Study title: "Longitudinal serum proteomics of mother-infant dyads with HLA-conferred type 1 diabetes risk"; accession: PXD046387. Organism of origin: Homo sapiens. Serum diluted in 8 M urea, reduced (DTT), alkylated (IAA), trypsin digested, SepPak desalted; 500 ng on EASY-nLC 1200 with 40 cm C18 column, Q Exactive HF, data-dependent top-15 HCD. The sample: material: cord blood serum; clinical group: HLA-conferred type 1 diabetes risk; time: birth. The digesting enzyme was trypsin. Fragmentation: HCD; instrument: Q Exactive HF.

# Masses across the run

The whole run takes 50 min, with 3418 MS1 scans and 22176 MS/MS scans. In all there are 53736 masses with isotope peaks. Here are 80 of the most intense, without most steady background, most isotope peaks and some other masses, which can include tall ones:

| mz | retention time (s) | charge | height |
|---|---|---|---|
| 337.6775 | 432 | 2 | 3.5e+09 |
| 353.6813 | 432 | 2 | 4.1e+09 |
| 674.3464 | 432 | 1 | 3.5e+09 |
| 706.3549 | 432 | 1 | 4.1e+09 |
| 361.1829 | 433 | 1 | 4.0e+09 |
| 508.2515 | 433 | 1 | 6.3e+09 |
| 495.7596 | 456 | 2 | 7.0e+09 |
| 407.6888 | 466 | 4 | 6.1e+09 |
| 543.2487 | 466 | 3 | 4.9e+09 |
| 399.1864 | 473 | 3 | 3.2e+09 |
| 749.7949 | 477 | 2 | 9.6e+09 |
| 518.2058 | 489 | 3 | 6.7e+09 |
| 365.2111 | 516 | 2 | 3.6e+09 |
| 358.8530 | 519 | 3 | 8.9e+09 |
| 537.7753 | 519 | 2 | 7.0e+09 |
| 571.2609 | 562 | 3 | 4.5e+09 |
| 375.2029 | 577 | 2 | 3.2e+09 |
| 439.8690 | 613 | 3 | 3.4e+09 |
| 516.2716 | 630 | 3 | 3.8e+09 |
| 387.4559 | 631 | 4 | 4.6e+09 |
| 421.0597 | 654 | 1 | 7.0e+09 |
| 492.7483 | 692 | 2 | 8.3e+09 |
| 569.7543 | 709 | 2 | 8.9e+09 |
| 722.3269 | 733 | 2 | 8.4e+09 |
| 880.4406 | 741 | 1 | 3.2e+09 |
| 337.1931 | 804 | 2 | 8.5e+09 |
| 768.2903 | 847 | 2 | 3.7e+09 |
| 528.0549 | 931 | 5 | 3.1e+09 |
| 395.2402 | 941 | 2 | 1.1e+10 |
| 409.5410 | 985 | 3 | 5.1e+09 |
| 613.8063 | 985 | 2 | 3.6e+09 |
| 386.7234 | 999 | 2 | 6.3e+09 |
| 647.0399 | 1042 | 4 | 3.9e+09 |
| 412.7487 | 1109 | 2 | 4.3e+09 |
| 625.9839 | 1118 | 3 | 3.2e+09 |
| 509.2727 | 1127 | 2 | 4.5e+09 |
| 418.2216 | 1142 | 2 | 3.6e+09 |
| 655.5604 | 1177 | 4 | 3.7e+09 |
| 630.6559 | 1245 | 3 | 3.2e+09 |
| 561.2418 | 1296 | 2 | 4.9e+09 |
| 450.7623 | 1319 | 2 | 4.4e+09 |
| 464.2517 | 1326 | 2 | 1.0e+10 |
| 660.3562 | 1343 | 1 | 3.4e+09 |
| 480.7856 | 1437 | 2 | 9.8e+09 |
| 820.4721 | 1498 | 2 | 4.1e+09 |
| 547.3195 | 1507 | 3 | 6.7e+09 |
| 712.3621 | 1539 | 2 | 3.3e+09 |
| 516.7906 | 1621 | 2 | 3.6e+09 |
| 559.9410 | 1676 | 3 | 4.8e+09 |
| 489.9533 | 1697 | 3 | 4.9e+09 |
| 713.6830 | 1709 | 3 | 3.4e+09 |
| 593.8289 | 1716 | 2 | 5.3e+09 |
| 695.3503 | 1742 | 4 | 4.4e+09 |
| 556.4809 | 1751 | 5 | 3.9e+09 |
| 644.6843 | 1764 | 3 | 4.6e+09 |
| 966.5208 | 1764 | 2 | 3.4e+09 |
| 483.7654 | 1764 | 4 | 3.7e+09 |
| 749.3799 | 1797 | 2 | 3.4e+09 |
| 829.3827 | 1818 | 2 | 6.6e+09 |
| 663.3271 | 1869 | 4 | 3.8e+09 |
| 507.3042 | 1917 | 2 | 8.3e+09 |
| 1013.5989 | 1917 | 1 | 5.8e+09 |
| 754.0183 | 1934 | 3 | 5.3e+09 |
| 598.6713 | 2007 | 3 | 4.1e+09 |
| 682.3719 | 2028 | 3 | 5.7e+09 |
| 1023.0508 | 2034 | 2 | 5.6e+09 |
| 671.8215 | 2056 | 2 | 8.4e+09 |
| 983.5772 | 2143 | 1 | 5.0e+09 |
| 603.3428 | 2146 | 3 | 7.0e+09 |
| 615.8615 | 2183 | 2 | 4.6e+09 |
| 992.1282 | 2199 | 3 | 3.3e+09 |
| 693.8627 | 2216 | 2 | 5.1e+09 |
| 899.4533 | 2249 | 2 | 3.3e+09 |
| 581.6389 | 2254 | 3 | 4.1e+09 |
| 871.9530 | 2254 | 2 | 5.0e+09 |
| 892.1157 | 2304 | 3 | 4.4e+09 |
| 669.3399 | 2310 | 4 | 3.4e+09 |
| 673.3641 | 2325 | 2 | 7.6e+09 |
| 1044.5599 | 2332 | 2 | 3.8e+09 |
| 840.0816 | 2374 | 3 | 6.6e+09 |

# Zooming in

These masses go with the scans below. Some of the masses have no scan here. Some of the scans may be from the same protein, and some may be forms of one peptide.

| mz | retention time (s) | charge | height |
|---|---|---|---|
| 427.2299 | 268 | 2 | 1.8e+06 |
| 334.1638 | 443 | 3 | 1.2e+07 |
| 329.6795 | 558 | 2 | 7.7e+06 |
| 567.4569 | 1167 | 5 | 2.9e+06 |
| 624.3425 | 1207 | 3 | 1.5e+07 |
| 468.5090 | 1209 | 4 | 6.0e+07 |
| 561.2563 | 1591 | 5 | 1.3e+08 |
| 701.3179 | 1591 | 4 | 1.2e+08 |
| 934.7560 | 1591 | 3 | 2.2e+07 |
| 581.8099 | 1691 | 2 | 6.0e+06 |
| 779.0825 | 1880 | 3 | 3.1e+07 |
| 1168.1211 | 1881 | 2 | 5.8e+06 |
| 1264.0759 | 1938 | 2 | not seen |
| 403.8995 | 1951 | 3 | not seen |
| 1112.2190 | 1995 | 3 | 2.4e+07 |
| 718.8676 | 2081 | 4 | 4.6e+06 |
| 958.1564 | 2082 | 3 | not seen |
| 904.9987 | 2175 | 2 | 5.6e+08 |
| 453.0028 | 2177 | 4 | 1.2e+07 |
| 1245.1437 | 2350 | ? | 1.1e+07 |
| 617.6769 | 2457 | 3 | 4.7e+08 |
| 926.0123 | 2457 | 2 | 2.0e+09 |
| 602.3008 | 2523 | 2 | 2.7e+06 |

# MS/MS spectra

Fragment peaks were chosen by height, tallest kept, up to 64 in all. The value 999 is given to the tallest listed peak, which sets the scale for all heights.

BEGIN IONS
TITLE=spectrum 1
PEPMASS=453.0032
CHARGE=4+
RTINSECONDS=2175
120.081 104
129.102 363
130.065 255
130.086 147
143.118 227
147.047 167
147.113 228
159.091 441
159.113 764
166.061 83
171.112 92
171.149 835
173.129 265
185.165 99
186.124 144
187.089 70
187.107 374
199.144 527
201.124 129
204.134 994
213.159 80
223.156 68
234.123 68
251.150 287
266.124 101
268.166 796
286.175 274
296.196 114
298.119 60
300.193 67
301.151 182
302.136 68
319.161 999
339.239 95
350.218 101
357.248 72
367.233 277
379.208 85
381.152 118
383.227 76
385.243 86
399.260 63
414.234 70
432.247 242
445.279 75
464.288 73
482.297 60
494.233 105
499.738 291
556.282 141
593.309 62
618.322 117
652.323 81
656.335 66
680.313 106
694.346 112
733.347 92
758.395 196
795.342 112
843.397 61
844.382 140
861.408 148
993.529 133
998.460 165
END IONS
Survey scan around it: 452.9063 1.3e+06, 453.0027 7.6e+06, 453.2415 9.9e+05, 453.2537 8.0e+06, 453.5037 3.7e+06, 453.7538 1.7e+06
Proposed peptide: VVSVLTVLHQDWLN[+0.9840]GK
Match confidence: confident
Fragment matches: y1 = 147.113 | y2 = 204.134 | y3 = 319.161 | y4 = 432.247 | y5 = 618.322 | y6 = 733.347 | y7 = 861.408 | y8 = 998.460 | y8^2 = 499.738 | y9^2 = 556.282 | y11^2 = 656.335 | b2 = 199.144 | b3 = 286.175 | b4 = 385.243 | y1-H2O = 129.102 | y1-NH3 = 130.086 | y2-H2O = 186.124 | y2-NH3 = 187.107 | y3-NH3 = 302.136 | y4-H2O = 414.234 | y5-NH3^2 = 301.151 | y7-H2O = 843.397 | y7-NH3 = 844.382 | b3-H2O = 268.166 | b4-H2O = 367.233 | a2 = 171.149 | a4 = 357.248 | internal TV-CO = 173.129 | internal VL-CO = 185.165 | internal TV = 201.124 | internal VL = 213.159 | internal LH-CO = 223.156 | internal LH = 251.150 | internal HQ = 266.124 | internal SVL = 300.193 | internal VLH = 350.218 | internal LHQ = 379.208 | internal HQD = 381.152 | internal VSVL = 399.260 | internal LHQD = 494.233 | Imm-W = 159.091

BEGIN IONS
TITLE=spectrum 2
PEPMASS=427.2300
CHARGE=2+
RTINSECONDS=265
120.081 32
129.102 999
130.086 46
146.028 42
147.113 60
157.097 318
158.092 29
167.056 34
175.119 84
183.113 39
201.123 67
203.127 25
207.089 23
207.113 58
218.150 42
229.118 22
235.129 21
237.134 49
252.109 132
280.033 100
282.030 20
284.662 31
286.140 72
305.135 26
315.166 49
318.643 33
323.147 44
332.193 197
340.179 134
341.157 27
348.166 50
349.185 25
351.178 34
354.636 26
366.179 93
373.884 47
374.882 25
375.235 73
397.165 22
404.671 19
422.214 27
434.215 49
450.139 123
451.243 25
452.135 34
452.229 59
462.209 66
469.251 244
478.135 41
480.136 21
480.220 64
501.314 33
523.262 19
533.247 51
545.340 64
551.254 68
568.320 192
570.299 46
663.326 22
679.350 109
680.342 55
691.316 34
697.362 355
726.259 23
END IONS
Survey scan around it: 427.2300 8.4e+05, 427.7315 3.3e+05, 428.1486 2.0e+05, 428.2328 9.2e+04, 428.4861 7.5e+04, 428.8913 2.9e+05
Proposed peptide: GVEVHNAK
Match confidence: confident
Fragment matches: y1 = 147.113 | y2 = 218.150 | y3 = 332.193 | y4 = 469.251 | y4^2 = 235.129 | y5 = 568.320 | y5^2 = 284.662 | y6 = 697.362 | y6^2 = 349.185 | b2 = 157.097 | b3 = 286.140 | y1-NH3 = 130.086 | y2-NH3 = 201.123 | y3-NH3 = 315.166 | y4-H2O = 451.243 | y4-NH3 = 452.229 | y6-H2O = 679.350 | y6-NH3 = 680.342 | y6-H2O^2 = 340.179 | a2 = 129.102 | internal VE = 229.118 | internal VH = 237.134 | internal HN = 252.109 | internal HNA = 323.147 | internal EVH-H2O = 348.166 | internal VHN = 351.178 | internal EVH = 366.179 | internal VHNA = 422.214 | internal EVHN = 480.220

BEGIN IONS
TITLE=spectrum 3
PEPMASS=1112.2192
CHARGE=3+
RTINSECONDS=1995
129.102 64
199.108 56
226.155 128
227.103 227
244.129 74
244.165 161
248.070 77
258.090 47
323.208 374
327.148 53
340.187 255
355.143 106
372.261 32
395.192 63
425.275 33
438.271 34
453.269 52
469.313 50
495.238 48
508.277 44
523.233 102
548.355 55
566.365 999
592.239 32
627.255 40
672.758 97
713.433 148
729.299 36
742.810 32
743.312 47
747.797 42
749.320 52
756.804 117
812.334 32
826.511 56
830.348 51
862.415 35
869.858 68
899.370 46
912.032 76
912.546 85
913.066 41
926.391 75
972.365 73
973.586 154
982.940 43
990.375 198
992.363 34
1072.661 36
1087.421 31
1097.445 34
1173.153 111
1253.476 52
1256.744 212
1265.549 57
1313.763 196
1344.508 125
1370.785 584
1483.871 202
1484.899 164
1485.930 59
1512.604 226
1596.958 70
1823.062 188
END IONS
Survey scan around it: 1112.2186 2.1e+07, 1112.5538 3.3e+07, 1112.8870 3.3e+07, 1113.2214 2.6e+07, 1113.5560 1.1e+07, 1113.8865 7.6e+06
Proposed peptide: SC[+57.0215]DKTHTC[+57.0215]PPC[+57.0215]PAPELLGGPSVFLFPPKPK
Match confidence: confident
Fragment matches: y2 = 244.165 | y3 = 372.261 | y4 = 469.313 | y5 = 566.365 | y6 = 713.433 | y7 = 826.511 | y8 = 973.586 | y9 = 1072.661 | y11 = 1256.744 | y12 = 1313.763 | y13 = 1370.785 | y14 = 1483.871 | y15 = 1596.958 | y17 = 1823.062 | y17^2 = 912.032 | y22^2 = 1173.153 | b2 = 248.070 | b5 = 592.239 | b6 = 729.299 | b7 = 830.348 | b8 = 990.375 | b9 = 1087.421 | b11 = 1344.508 | b11^2 = 672.758 | b13 = 1512.604 | b13^2 = 756.804 | b15^2 = 869.858 | b16^2 = 926.391 | b17^2 = 982.940 | y1-H2O = 129.102 | y2-H2O = 226.155 | b7-H2O = 812.334 | b8-H2O = 972.365 | b13-H2O^2 = 747.797 | internal PE-CO = 199.108 | internal PE = 227.103 | internal DK = 244.129 | internal C[+57.0215]P = 258.090 | internal PPK = 323.208 | internal PEL = 340.187 | internal C[+57.0215]PP = 355.143 | internal PAPE = 395.192 | internal PELL = 453.269 | internal PAPEL = 508.277 | internal PPC[+57.0215]PA = 523.233

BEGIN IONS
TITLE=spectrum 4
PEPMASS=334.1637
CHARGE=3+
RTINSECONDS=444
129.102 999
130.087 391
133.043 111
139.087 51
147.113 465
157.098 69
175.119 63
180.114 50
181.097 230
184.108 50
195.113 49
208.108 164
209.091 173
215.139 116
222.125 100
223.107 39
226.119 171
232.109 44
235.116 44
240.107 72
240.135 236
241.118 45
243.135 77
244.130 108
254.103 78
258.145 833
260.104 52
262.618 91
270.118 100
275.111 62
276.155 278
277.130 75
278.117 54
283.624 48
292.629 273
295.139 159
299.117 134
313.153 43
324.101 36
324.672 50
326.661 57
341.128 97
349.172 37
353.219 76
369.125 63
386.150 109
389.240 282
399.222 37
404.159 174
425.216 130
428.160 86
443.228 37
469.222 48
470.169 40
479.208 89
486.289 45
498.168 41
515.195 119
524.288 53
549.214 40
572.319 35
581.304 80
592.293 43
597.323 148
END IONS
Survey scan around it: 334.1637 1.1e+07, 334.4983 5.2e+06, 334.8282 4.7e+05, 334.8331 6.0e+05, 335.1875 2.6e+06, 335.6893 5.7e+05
Proposed peptide: DKC[+57.0215]E[-18.0106]PLEK
Match confidence: possible
Also possible: D[-18.0106]KC[+57.0215]EPLEK (unlikely)
Fragment matches, assuming the first: y1 = 147.113 | y2 = 276.155 | y3 = 389.240 | y4 = 486.289 | y5 = 597.323 | y7^2 = 443.228 | b2 = 244.130 | b3 = 404.159 | b4 = 515.195 | y1-H2O = 129.102 | y1-NH3 = 130.087 | y2-H2O = 258.145 | b2-H2O = 226.119 | b3-H2O = 386.150 | b4-NH3 = 498.168 | internal C[+57.0215]E[-18.0106]P = 369.125 | Imm-C(cam) = 133.043

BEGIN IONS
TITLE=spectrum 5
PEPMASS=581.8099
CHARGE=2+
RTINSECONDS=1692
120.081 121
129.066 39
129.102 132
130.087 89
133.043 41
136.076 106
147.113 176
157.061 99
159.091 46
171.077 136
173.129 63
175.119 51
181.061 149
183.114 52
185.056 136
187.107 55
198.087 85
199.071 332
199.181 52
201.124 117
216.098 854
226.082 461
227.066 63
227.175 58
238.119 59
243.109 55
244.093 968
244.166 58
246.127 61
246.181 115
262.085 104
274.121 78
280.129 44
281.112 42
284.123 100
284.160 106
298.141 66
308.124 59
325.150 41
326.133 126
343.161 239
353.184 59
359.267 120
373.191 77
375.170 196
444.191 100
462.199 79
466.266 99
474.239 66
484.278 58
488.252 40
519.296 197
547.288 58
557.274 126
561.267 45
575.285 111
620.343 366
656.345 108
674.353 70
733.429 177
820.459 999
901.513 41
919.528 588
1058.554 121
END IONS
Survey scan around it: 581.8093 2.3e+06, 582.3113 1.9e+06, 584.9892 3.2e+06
Proposed peptide: N[+0.9840]QVSLTC[+57.0215]LVK
Match confidence: probable
Also possible: NQ[+0.9840]VSLTC[+57.0215]LVK (unlikely)
Fragment matches, assuming the first: y1 = 147.113 | y2 = 246.181 | y3 = 359.267 | y4 = 519.296 | y5 = 620.343 | y6 = 733.429 | y7 = 820.459 | y8 = 919.528 | b2 = 244.093 | b3 = 343.161 | y1-H2O = 129.102 | y1-NH3 = 130.087 | y8-H2O = 901.513 | b2-H2O = 226.082 | b2-NH3 = 227.066 | b3-H2O = 325.150 | b3-NH3 = 326.133 | a2 = 216.098 | internal SL-CO = 173.129 | internal SL-H2O = 183.114 | internal VS = 187.107 | internal SL = 201.124 | internal C[+57.0215]L-CO = 246.127 | internal TC[+57.0215] = 262.085 | internal C[+57.0215]L = 274.121 | internal C[+57.0215]LV = 373.191 | internal LTC[+57.0215] = 375.170 | internal SLTC[+57.0215] = 462.199 | internal TC[+57.0215]LV = 474.239 | internal LTC[+57.0215]L = 488.252 | Imm-C(cam) = 133.043

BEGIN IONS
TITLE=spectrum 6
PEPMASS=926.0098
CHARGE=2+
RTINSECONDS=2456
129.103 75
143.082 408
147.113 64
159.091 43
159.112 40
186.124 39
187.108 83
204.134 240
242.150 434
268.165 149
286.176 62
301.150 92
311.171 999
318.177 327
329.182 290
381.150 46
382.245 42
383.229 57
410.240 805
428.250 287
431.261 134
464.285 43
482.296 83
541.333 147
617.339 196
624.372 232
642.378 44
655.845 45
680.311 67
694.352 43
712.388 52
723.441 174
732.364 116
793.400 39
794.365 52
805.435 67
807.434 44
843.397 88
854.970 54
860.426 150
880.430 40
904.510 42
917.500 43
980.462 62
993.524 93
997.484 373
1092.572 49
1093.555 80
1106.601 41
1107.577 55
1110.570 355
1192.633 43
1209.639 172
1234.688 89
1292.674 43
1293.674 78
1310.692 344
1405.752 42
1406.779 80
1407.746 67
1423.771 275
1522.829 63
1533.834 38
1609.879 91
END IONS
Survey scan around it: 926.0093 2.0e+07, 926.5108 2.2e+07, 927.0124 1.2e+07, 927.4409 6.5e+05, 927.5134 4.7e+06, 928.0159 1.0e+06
Proposed peptide: [+43.0058]-VVSVLTVLHQDWLNGK
Match confidence: probable
Fragment matches: y1 = 147.113 | y2 = 204.134 | y3 = 318.177 | y4 = 431.261 | y5 = 617.339 | y6 = 732.364 | y7 = 860.426 | y8 = 997.484 | y9 = 1110.570 | y10 = 1209.639 | y11 = 1310.692 | y11^2 = 655.845 | y12 = 1423.771 | y12^2 = 712.388 | y13 = 1522.829 | y14 = 1609.879 | y14^2 = 805.435 | y15^2 = 854.970 | b1 = 143.082 | b2 = 242.150 | b3 = 329.182 | b4 = 428.250 | b5 = 541.333 | b6 = 642.378 | b11 = 1234.688 | b13 = 1533.834 | y1-H2O = 129.103 | y2-H2O = 186.124 | y2-NH3 = 187.108 | y3-NH3 = 301.150 | y7-NH3 = 843.397 | y8-NH3 = 980.462 | y11-H2O = 1292.674 | y12-H2O = 1405.752 | b3-H2O = 311.171 | b4-H2O = 410.240 | b6-H2O = 624.372 | b7-H2O = 723.441 | parent-NH3^2 = 917.500 | internal VSV-H2O = 268.165 | internal VSV = 286.176 | internal HQD = 381.150 | Imm-W = 159.091

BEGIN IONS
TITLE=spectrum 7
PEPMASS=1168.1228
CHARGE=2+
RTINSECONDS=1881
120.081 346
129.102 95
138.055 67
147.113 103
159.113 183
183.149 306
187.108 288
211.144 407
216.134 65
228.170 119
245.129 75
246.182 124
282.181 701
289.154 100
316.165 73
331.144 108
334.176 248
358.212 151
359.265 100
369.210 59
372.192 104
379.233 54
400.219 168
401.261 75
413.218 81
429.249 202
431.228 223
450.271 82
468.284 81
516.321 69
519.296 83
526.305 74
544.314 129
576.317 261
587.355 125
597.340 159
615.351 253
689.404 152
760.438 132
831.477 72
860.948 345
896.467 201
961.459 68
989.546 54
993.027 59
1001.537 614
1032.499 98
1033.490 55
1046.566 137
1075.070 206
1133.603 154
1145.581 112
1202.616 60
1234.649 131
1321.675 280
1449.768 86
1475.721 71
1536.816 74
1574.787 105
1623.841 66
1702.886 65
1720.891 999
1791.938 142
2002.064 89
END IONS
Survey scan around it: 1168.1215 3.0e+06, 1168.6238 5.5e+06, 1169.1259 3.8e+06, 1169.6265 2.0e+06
Proposed peptide: SVFPLAPSSKSTSGGTAALGC[+57.0215]LVK
Match confidence: confident
Fragment matches: y1 = 147.113 | y2 = 246.182 | y3 = 359.265 | y4 = 519.296 | y5 = 576.317 | y6 = 689.404 | y7 = 760.438 | y8 = 831.477 | y10 = 989.546 | y11 = 1046.566 | y12 = 1133.603 | y13 = 1234.649 | y14 = 1321.675 | y15 = 1449.768 | y16 = 1536.816 | y17 = 1623.841 | y18 = 1720.891 | y18^2 = 860.948 | y19 = 1791.938 | y19^2 = 896.467 | y21 = 2002.064 | y21^2 = 1001.537 | y22^2 = 1075.070 | b2 = 187.108 | b3 = 334.176 | b4 = 431.228 | b5 = 544.314 | b6 = 615.351 | y1-H2O = 129.102 | y2-H2O = 228.170 | y18-H2O = 1702.886 | y21-NH3^2 = 993.027 | b3-H2O = 316.165 | b4-H2O = 413.218 | b5-H2O = 526.305 | b6-H2O = 597.340 | a2 = 159.113 | a5 = 516.321 | a6 = 587.355 | internal PL-CO = 183.149 | internal PL = 211.144 | internal SK = 216.134 | internal FP = 245.129 | internal PLA = 282.181 | internal LGC[+57.0215] = 331.144 | internal FPL = 358.212 | internal PLAP = 379.233 | internal PSSK = 400.219 | internal FPLA = 429.249 | Imm-F = 120.081

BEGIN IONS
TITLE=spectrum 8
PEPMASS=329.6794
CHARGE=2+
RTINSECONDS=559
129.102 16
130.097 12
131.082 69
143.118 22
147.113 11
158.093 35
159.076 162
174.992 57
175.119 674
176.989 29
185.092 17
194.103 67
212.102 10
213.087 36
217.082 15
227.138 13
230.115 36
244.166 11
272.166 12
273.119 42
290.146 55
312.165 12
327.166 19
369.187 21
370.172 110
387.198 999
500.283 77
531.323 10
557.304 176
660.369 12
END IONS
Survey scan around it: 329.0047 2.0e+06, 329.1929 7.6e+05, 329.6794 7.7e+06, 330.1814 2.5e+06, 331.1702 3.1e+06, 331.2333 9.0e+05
Proposed peptide: SAAPGQK
Match confidence: possible
Fragment matches: y1 = 147.113 | y5 = 500.283 | b2 = 159.076 | b3 = 230.115 | b4 = 327.166 | y1-H2O = 129.102 | b3-H2O = 212.102 | a2 = 131.082

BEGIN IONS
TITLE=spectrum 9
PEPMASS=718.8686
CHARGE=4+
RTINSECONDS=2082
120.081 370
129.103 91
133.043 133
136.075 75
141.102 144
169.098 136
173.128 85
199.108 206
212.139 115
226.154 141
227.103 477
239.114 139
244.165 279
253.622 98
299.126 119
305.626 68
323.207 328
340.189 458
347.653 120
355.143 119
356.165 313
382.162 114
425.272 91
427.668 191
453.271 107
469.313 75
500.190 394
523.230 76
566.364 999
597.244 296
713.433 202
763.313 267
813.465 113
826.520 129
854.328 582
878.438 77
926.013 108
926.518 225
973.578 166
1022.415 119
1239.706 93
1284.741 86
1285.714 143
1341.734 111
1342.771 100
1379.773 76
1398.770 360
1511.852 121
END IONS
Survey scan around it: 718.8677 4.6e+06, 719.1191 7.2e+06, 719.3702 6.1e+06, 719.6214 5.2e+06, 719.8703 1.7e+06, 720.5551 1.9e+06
Against scan 3, this peptide measures about 462.19 Da lighter. The peaks in common include scan 3's y2, y4, y5, y6, y7 and y8.
Proposed peptide: THTC[+57.0215]PPC[+57.0215]PAPELLGGPS[+27.9949]VFLFPPKPK
Match confidence: probable
Fragment matches: y2 = 244.165 | y4 = 469.313 | y5 = 566.364 | y6 = 713.433 | y7 = 826.520 | y8 = 973.578 | y11 = 1284.741 | y13 = 1398.770 | y14 = 1511.852 | y17^2 = 926.013 | b2 = 239.114 | b4 = 500.190 | b5 = 597.244 | b5^2 = 299.126 | b6^2 = 347.653 | b7 = 854.328 | b7^2 = 427.668 | b9 = 1022.415 | y1-H2O = 129.103 | y2-H2O = 226.154 | internal PA-CO = 141.102 | internal PA = 169.098 | internal PE-CO = 199.108 | internal PE = 227.103 | internal PPK = 323.207 | internal PEL = 340.189 | internal C[+57.0215]PP = 355.143 | internal PELL = 453.271 | internal PPC[+57.0215]PA = 523.230 | Imm-F = 120.081 | Imm-C(cam) = 133.043 | y17^2+i = 926.518

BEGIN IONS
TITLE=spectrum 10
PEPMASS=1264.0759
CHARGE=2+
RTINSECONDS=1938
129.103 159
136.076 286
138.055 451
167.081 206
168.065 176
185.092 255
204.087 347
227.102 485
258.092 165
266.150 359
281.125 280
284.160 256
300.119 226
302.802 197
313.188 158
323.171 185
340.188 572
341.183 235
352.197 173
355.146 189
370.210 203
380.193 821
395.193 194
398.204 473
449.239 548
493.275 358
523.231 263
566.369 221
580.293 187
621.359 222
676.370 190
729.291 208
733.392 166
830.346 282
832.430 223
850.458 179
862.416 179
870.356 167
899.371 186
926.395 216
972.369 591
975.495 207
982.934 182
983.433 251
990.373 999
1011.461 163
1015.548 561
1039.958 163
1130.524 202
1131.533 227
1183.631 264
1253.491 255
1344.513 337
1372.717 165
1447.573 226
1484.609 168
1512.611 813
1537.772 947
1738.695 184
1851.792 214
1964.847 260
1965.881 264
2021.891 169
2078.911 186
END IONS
Compared with scan 3, the neutral mass is about 807.50 Da lighter. The peaks in common include scan 3's b6, b7, b8, b11, b13, b16^2 and b17^2. Moved by the same mass: scan 3's y11 to 449.239 (y4 here), y14 to 676.370 (y7 here), y17 to 1015.548 (y10 here).
Proposed peptide: SC[+57.0215]DKTHTC[+57.0215]PPC[+57.0215]PAPELLGGPSVF
Match confidence: probable
Fragment matches: y4 = 449.239 | y7 = 676.370 | y10 = 1015.548 | y12 = 1183.631 | y15 = 1537.772 | b6 = 729.291 | b7 = 830.346 | b8 = 990.373 | b11 = 1344.513 | b13 = 1512.611 | b15 = 1738.695 | b16 = 1851.792 | b16^2 = 926.395 | b17 = 1964.847 | b17^2 = 982.934 | b18 = 2021.891 | b18^2 = 1011.461 | b19 = 2078.911 | b19^2 = 1039.958 | y21-H2O^2 = 1131.533 | b8-H2O = 972.369 | a13 = 1484.609 | internal PS-H2O = 167.081 | internal PS = 185.092 | internal PE = 227.102 | internal C[+57.0215]P = 258.092 | internal PAP = 266.150 | internal PSV = 284.160 | internal PEL = 340.188 | internal GPSV = 341.183 | internal C[+57.0215]PP = 355.146 | internal PAPE = 395.193 | internal PPC[+57.0215]PA = 523.231 | internal PAPELL = 621.359 | b17^2+i = 983.433

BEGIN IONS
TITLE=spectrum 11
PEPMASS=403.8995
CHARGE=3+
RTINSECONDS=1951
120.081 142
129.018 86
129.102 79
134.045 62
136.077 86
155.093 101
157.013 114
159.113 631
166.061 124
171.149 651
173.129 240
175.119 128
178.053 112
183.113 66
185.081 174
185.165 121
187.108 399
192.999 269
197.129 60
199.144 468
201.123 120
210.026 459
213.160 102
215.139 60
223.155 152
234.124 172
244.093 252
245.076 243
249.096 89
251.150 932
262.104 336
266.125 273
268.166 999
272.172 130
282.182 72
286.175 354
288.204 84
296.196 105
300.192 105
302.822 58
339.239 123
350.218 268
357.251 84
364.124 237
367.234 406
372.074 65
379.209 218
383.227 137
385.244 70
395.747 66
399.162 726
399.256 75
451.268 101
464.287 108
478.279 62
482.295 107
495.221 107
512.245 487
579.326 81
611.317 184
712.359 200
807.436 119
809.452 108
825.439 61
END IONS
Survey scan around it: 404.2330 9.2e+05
Against scan 1, this peptide measures about 599.31 Da lighter. Shared peaks include that scan's b2, b3 and b4. Moved by the same mass: that scan's y6 to 134.045 (y1 here), y7 to 262.104 (y2 here), y8 to 399.162 (y3 here).
Proposed peptide: VVSVLTVLHQD
Match confidence: confident
Fragment matches: y1 = 134.045 | y2 = 262.104 | y3 = 399.162 | y4 = 512.245 | y5 = 611.317 | y6 = 712.359 | y7 = 825.439 | b2 = 199.144 | b3 = 286.175 | b4 = 385.244 | y2-H2O = 244.093 | y2-NH3 = 245.076 | y4-NH3 = 495.221 | y7-H2O = 807.436 | b3-H2O = 268.166 | b4-H2O = 367.234 | a2 = 171.149 | a4 = 357.251 | internal VS-CO = 159.113 | internal TV-CO = 173.129 | internal TV-H2O = 183.113 | internal VL-CO = 185.165 | internal VS = 187.108 | internal LT-H2O = 197.129 | internal TV = 201.123 | internal VL = 213.160 | internal LT = 215.139 | internal LH-CO = 223.155 | internal LH = 251.150 | internal HQ = 266.125 | internal SVL-H2O = 282.182 | internal SVL = 300.192 | internal VLH = 350.218 | internal LHQ = 379.209 | internal TVLH = 451.268 | internal VLHQ = 478.279

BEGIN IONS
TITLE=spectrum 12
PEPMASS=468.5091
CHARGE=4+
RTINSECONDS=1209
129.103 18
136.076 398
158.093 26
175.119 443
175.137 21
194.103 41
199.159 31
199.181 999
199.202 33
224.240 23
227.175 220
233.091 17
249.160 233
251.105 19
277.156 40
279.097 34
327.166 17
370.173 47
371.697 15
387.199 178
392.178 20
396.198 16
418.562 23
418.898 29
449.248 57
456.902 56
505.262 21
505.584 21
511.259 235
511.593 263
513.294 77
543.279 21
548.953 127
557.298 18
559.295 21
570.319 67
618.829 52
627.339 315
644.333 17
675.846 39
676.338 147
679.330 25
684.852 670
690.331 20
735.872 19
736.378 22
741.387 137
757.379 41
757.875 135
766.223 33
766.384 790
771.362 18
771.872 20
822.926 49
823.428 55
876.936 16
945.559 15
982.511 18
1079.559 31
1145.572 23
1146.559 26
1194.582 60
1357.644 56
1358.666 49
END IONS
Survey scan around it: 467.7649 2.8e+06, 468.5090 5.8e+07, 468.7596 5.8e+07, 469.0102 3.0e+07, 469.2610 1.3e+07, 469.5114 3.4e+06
Proposed peptide: LLIYDNNKRPSGIPDR
Match confidence: confident
Fragment matches: y1 = 175.119 | y3 = 387.199 | y3^2 = 194.103 | y5 = 557.298 | y6 = 644.333 | y7 = 741.387 | y8^2 = 449.248 | y9^2 = 513.294 | y10^2 = 570.319 | y11^2 = 627.339 | y11^3 = 418.562 | y12^2 = 684.852 | y12^3 = 456.902 | y13^2 = 766.384 | y13^3 = 511.259 | y14^2 = 822.926 | y14^3 = 548.953 | b2 = 227.175 | y1-NH3 = 158.093 | y3-NH3 = 370.173 | y11-NH3^2 = 618.829 | y12-H2O^2 = 675.846 | y12-NH3^2 = 676.338 | y13-H2O^2 = 757.379 | y13-NH3^2 = 757.875 | a2 = 199.181 | internal IY-CO = 249.160 | internal YD-CO = 251.105 | internal IY = 277.156 | internal YD = 279.097 | internal LIYD = 505.262 | Imm-Y = 136.076 | y11^3+i = 418.898 | y13^3+i = 511.593 | y14^2+i = 823.428

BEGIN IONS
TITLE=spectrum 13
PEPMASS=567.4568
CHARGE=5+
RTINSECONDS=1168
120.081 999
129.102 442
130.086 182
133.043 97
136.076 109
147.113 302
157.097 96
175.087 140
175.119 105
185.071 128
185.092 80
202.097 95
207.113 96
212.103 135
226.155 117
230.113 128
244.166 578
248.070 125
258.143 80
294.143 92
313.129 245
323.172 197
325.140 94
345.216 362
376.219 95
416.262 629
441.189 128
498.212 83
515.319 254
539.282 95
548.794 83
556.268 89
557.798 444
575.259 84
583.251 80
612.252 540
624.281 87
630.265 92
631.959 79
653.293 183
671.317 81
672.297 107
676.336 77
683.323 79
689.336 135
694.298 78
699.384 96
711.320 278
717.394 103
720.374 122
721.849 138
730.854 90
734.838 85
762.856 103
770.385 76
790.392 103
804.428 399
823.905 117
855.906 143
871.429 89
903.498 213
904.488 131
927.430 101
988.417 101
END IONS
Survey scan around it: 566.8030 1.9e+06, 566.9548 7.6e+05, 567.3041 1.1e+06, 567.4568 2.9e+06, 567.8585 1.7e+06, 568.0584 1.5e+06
Proposed peptide: QW[+15.9949]QGNVFSC[+57.0215]SVM[+15.9949]HEALHNHYTQK
Match confidence: possible
Also possible: W[+15.9949]QQGNVFSC[+57.0215]SVM[+15.9949]HEALHNHYTQK (unlikely)
Fragment matches, assuming the first: y1 = 147.113 | y3 = 376.219 | y4 = 539.282 | y5 = 676.336 | y6 = 790.392 | y11^2 = 689.336 | y12^2 = 762.856 | y14^2 = 855.906 | y15^3 = 624.281 | y16^3 = 653.293 | b5 = 630.265 | y1-H2O = 129.102 | y1-NH3 = 130.086 | y2-NH3 = 258.143 | y12-CH4SO^2 = 730.854 | y14-CH4SO^2 = 823.905 | b2-H2O = 313.129 | b3-H2O = 441.189 | b4-H2O = 498.212 | b5-H2O = 612.252 | b6-H2O = 711.320 | Imm-F = 120.081 | Imm-C(cam) = 133.043 | Imm-Y = 136.076

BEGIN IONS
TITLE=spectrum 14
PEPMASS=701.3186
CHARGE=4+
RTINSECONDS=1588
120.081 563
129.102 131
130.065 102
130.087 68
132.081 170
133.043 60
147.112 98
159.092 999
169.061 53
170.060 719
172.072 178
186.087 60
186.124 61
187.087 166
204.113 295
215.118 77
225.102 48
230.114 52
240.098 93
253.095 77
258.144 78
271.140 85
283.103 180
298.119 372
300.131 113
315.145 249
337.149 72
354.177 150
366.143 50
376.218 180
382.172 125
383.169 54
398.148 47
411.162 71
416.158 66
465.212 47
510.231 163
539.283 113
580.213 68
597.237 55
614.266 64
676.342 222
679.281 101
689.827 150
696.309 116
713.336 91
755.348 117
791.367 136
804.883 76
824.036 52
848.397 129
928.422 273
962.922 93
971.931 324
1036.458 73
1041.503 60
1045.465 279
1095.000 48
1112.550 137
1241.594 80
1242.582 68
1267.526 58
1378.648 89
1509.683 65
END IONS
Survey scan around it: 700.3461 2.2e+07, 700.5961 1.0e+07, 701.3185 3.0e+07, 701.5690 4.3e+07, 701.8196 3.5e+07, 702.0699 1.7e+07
Proposed peptide: WQQGNVFSC[+57.0215]SVMHEALHN[+0.9840]HYTQK
Match confidence: confident
Fragment matches: y1 = 147.112 | y3 = 376.218 | y4 = 539.283 | y5 = 676.342 | y6 = 791.367 | y7 = 928.422 | y8 = 1041.503 | y9 = 1112.550 | y10 = 1241.594 | y11 = 1378.648 | y11^2 = 689.827 | y12 = 1509.683 | y12^2 = 755.348 | y13^2 = 804.883 | y14^2 = 848.397 | y16^2 = 971.931 | y17^2 = 1045.465 | y18^2 = 1095.000 | b2 = 315.145 | b5 = 614.266 | b6 = 713.336 | y1-H2O = 129.102 | y1-NH3 = 130.087 | y2-NH3 = 258.144 | y16-H2O^2 = 962.922 | y17-H2O^2 = 1036.458 | b2-NH3 = 298.119 | b5-NH3 = 597.237 | b6-NH3 = 696.309 | internal GN = 172.072 | internal QG = 186.087 | internal TQ = 230.114 | internal HN[+0.9840] = 253.095 | internal GNV = 271.140 | internal QGN = 300.131 | internal MHE = 398.148 | internal N[+0.9840]HY = 416.158 | Imm-F = 120.081 | Imm-C(cam) = 133.043 | Imm-W = 159.092

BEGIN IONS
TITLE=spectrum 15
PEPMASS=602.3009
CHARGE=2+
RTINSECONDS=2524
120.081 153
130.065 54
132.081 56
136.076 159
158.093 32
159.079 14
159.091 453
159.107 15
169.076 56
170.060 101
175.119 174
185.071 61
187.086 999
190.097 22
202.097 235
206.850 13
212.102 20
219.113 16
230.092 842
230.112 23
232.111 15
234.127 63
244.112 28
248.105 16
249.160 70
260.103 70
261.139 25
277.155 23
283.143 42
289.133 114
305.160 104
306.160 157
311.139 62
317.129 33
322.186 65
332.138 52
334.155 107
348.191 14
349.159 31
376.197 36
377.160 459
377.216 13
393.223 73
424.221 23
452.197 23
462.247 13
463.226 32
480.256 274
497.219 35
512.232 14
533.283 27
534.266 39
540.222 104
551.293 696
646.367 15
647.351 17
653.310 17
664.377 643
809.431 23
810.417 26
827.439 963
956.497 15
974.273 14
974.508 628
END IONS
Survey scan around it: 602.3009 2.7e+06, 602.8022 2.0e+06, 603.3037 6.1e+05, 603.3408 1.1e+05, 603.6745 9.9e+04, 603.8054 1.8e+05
Proposed peptide: [+43.0058]-WFYIASAFR
Match confidence: probable
Fragment matches: y1 = 175.119 | y2 = 322.186 | y3 = 393.223 | y4 = 480.256 | y5 = 551.293 | y6 = 664.377 | y7 = 827.439 | y8 = 974.508 | b1 = 230.092 | b2 = 377.160 | b3 = 540.222 | b4 = 653.310 | y1-NH3 = 158.093 | y2-NH3 = 305.160 | y3-NH3 = 376.197 | y4-H2O = 462.247 | y4-NH3 = 463.226 | y5-H2O = 533.283 | y5-NH3 = 534.266 | y6-H2O = 646.367 | y6-NH3 = 647.351 | y7-H2O = 809.431 | y7-NH3 = 810.417 | y8-H2O = 956.497 | a1 = 202.097 | a3 = 512.232 | internal ASA-H2O = 212.102 | internal AF = 219.113 | internal ASA = 230.112 | internal YI-CO = 249.160 | internal YI = 277.155 | internal FY-CO = 283.143 | internal FY = 311.139 | internal YIA = 348.191 | internal FYI = 424.221 | Imm-F = 120.081 | Imm-Y = 136.076 | Imm-W = 159.091

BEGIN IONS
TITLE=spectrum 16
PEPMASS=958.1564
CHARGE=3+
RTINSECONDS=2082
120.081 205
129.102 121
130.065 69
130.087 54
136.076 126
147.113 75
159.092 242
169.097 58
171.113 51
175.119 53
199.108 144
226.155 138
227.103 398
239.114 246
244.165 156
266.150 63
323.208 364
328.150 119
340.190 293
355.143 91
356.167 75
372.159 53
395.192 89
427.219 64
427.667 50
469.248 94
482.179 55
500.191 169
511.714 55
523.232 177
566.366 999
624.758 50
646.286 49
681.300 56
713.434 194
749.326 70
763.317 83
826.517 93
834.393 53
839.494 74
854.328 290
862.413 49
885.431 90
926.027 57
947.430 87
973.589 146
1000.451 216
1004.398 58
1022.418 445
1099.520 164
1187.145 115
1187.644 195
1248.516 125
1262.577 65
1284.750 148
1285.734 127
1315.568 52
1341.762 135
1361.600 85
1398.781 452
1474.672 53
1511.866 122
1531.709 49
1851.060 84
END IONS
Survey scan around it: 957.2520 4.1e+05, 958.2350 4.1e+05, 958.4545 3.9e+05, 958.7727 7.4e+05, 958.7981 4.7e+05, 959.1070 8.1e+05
Same neutral mass as scan 9, at another charge and at about the same time. Shared peaks include that scan's y5, y6, y7, y8, y11, y13, y14 and y17^2.
Proposed peptide: THTC[+57.0215]PPC[+57.0215]PAPELLGGPS[+27.9949]VFLFPPKPK
Match confidence: probable
Fragment matches: y1 = 147.113 | y2 = 244.165 | y5 = 566.366 | y6 = 713.434 | y7 = 826.517 | y8 = 973.589 | y11 = 1284.750 | y12 = 1341.762 | y13 = 1398.781 | y14 = 1511.866 | y17 = 1851.060 | y17^2 = 926.027 | y22^2 = 1187.145 | b2 = 239.114 | b4 = 500.191 | b7 = 854.328 | b7^2 = 427.667 | b9 = 1022.418 | b9^2 = 511.714 | b11 = 1248.516 | b11^2 = 624.758 | b12 = 1361.600 | b12^2 = 681.300 | b13 = 1474.672 | b14 = 1531.709 | y1-H2O = 129.102 | y1-NH3 = 130.087 | y2-H2O = 226.155 | b4-H2O = 482.179 | b9-H2O = 1004.398 | b16-H2O^2 = 834.393 | internal PA = 169.097 | internal LG = 171.113 | internal PE-CO = 199.108 | internal PE = 227.103 | internal PAP = 266.150 | internal PPK = 323.208 | internal C[+57.0215]PP = 355.143 | internal PAPE = 395.192 | internal PPC[+57.0215]PA = 523.232 | Imm-F = 120.081 | y22^2+i = 1187.644

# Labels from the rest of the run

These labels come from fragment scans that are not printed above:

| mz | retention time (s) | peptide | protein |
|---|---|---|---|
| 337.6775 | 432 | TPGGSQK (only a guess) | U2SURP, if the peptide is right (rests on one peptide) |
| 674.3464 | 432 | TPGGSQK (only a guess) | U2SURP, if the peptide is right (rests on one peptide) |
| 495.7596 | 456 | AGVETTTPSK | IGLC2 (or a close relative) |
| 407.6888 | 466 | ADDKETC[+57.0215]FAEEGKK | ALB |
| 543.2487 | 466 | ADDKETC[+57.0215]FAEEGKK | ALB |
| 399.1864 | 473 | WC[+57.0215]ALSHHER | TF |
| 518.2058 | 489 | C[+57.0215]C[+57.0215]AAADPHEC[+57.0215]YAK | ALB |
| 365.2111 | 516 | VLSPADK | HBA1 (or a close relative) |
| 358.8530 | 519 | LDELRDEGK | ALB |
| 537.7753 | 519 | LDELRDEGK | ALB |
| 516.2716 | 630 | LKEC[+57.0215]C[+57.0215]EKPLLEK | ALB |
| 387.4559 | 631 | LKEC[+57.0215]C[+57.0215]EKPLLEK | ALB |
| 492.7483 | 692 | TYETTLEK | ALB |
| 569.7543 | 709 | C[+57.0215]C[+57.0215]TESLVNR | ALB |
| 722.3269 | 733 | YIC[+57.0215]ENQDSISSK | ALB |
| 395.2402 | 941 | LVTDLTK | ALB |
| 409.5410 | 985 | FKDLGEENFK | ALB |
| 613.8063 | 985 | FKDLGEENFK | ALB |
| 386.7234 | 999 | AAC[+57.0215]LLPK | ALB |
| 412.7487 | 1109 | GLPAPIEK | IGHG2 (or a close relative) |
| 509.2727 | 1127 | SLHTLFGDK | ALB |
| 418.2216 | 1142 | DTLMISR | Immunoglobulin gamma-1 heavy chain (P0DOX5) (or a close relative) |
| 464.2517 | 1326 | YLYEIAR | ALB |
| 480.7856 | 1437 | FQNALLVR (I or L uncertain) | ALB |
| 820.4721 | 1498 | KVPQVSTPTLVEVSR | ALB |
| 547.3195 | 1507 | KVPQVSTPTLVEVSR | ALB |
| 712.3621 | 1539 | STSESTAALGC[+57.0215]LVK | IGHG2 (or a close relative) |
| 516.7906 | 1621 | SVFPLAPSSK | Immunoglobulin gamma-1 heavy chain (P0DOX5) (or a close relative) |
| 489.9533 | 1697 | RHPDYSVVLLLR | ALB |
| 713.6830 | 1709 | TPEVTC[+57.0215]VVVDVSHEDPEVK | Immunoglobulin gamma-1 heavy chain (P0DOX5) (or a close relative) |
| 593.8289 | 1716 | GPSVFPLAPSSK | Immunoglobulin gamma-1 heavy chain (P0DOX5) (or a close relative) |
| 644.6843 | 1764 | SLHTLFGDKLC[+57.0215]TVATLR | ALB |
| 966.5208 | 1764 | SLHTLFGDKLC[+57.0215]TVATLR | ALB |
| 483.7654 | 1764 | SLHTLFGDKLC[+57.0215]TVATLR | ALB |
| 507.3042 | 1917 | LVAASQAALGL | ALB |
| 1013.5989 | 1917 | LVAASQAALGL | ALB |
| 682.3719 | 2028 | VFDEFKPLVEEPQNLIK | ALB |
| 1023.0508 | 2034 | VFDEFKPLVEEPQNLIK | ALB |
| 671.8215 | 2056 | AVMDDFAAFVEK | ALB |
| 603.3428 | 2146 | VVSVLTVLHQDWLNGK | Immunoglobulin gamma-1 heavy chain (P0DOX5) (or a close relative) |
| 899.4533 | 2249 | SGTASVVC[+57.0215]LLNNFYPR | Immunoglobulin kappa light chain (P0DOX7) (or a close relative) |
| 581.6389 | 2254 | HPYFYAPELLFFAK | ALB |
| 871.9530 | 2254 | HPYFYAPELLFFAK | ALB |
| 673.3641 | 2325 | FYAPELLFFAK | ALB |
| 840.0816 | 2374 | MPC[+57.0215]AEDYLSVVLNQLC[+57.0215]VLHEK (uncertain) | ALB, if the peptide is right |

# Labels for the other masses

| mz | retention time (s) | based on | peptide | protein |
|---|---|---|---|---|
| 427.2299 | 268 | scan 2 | GVEVHNAK | Immunoglobulin gamma-1 heavy chain (P0DOX5) (or a close relative) |
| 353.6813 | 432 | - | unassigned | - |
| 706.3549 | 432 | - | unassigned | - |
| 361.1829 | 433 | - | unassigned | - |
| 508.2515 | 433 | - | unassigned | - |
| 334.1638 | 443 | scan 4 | DKC[+57.0215]E[-18.0106]PLEK (site uncertain) | ORM1 (or a close relative) |
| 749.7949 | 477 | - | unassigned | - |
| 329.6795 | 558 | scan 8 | SAAPGQK (only a guess) | IGLV1-51, if the peptide is right |
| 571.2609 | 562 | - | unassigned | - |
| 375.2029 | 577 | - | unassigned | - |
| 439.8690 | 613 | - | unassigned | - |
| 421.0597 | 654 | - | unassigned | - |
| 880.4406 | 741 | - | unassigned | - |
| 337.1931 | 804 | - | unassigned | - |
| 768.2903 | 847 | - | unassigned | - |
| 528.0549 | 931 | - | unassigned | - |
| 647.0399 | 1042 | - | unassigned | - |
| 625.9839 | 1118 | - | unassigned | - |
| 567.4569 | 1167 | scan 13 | QW[+15.9949]QGNVFSC[+57.0215]SVM[+15.9949]HEALHNHYTQK (only a guess) | - |
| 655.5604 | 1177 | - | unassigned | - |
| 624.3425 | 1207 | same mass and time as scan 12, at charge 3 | LLIYDNNKRPSGIPDR | IGLV1-51 |
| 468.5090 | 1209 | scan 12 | LLIYDNNKRPSGIPDR | IGLV1-51 |
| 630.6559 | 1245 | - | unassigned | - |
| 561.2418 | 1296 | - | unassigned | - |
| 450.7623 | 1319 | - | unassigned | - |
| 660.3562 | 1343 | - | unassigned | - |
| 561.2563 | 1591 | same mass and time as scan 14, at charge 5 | WQQGNVFSC[+57.0215]SVMHEALHN[+0.9840]HYTQK | Immunoglobulin gamma-1 heavy chain (P0DOX5) (or a close relative) |
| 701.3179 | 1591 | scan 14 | WQQGNVFSC[+57.0215]SVMHEALHN[+0.9840]HYTQK | Immunoglobulin gamma-1 heavy chain (P0DOX5) (or a close relative) |
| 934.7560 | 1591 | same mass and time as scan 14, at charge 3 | WQQGNVFSC[+57.0215]SVMHEALHN[+0.9840]HYTQK | Immunoglobulin gamma-1 heavy chain (P0DOX5) (or a close relative) |
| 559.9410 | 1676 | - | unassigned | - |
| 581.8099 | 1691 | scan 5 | N[+0.9840]QVSLTC[+57.0215]LVK (site uncertain) | Immunoglobulin gamma-1 heavy chain (P0DOX5) (or a close relative) |
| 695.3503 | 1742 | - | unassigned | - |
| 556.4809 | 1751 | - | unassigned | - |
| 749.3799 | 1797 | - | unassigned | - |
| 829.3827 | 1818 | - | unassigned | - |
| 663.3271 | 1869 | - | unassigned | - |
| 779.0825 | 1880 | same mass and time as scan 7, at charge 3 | SVFPLAPSSKSTSGGTAALGC[+57.0215]LVK | Immunoglobulin gamma-1 heavy chain (P0DOX5) (or a close relative) |
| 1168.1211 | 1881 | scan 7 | SVFPLAPSSKSTSGGTAALGC[+57.0215]LVK | Immunoglobulin gamma-1 heavy chain (P0DOX5) (or a close relative) |
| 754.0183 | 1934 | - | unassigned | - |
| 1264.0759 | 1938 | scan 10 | SC[+57.0215]DKTHTC[+57.0215]PPC[+57.0215]PAPELLGGPSVF | Immunoglobulin gamma-1 heavy chain (P0DOX5) (or a close relative) |
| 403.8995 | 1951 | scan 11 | VVSVLTVLHQD | Immunoglobulin gamma-1 heavy chain (P0DOX5) (or a close relative) |
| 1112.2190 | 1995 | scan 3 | SC[+57.0215]DKTHTC[+57.0215]PPC[+57.0215]PAPELLGGPSVFLFPPKPK | Immunoglobulin gamma-1 heavy chain (P0DOX5) (or a close relative) |
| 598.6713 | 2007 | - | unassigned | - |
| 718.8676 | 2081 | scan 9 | THTC[+57.0215]PPC[+57.0215]PAPELLGGPS[+27.9949]VFLFPPKPK | Immunoglobulin gamma-1 heavy chain (P0DOX5) (or a close relative) |
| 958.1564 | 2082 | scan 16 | THTC[+57.0215]PPC[+57.0215]PAPELLGGPS[+27.9949]VFLFPPKPK | Immunoglobulin gamma-1 heavy chain (P0DOX5) (or a close relative) |
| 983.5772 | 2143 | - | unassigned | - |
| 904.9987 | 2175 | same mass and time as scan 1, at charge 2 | VVSVLTVLHQDWLN[+0.9840]GK | Immunoglobulin gamma-1 heavy chain (P0DOX5) (or a close relative) |
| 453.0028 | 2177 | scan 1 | VVSVLTVLHQDWLN[+0.9840]GK | Immunoglobulin gamma-1 heavy chain (P0DOX5) (or a close relative) |
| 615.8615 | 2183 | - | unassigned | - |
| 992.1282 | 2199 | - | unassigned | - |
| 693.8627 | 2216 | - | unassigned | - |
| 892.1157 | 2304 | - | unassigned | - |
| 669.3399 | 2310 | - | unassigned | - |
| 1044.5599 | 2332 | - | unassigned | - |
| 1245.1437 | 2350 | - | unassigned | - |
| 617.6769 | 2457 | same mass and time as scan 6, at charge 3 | [+43.0058]-VVSVLTVLHQDWLNGK | Immunoglobulin gamma-1 heavy chain (P0DOX5) (or a close relative) |
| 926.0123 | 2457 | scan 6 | [+43.0058]-VVSVLTVLHQDWLNGK | Immunoglobulin gamma-1 heavy chain (P0DOX5) (or a close relative) |
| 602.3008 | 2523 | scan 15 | [+43.0058]-WFYIASAFR | ORM1 (or a close relative) |

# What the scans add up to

- Scans 1, 2, 3, 5, 6, 7, 9, 10, 11, 14 and 16: 9 peptides of Immunoglobulin gamma-1 heavy chain (P0DOX5). These scans cover residues 126-149, 221-250, 283-290, 304-319, 363-372 and 419-441 of its 449 residues. Each could also come from a close relative.
- Scans 4 and 15: 2 peptides of Alpha-1-acid glycoprotein 1 (ORM1, P02763). These scans cover residues 43-51 and 181-188 of its 201 residues. Each could also come from a close relative.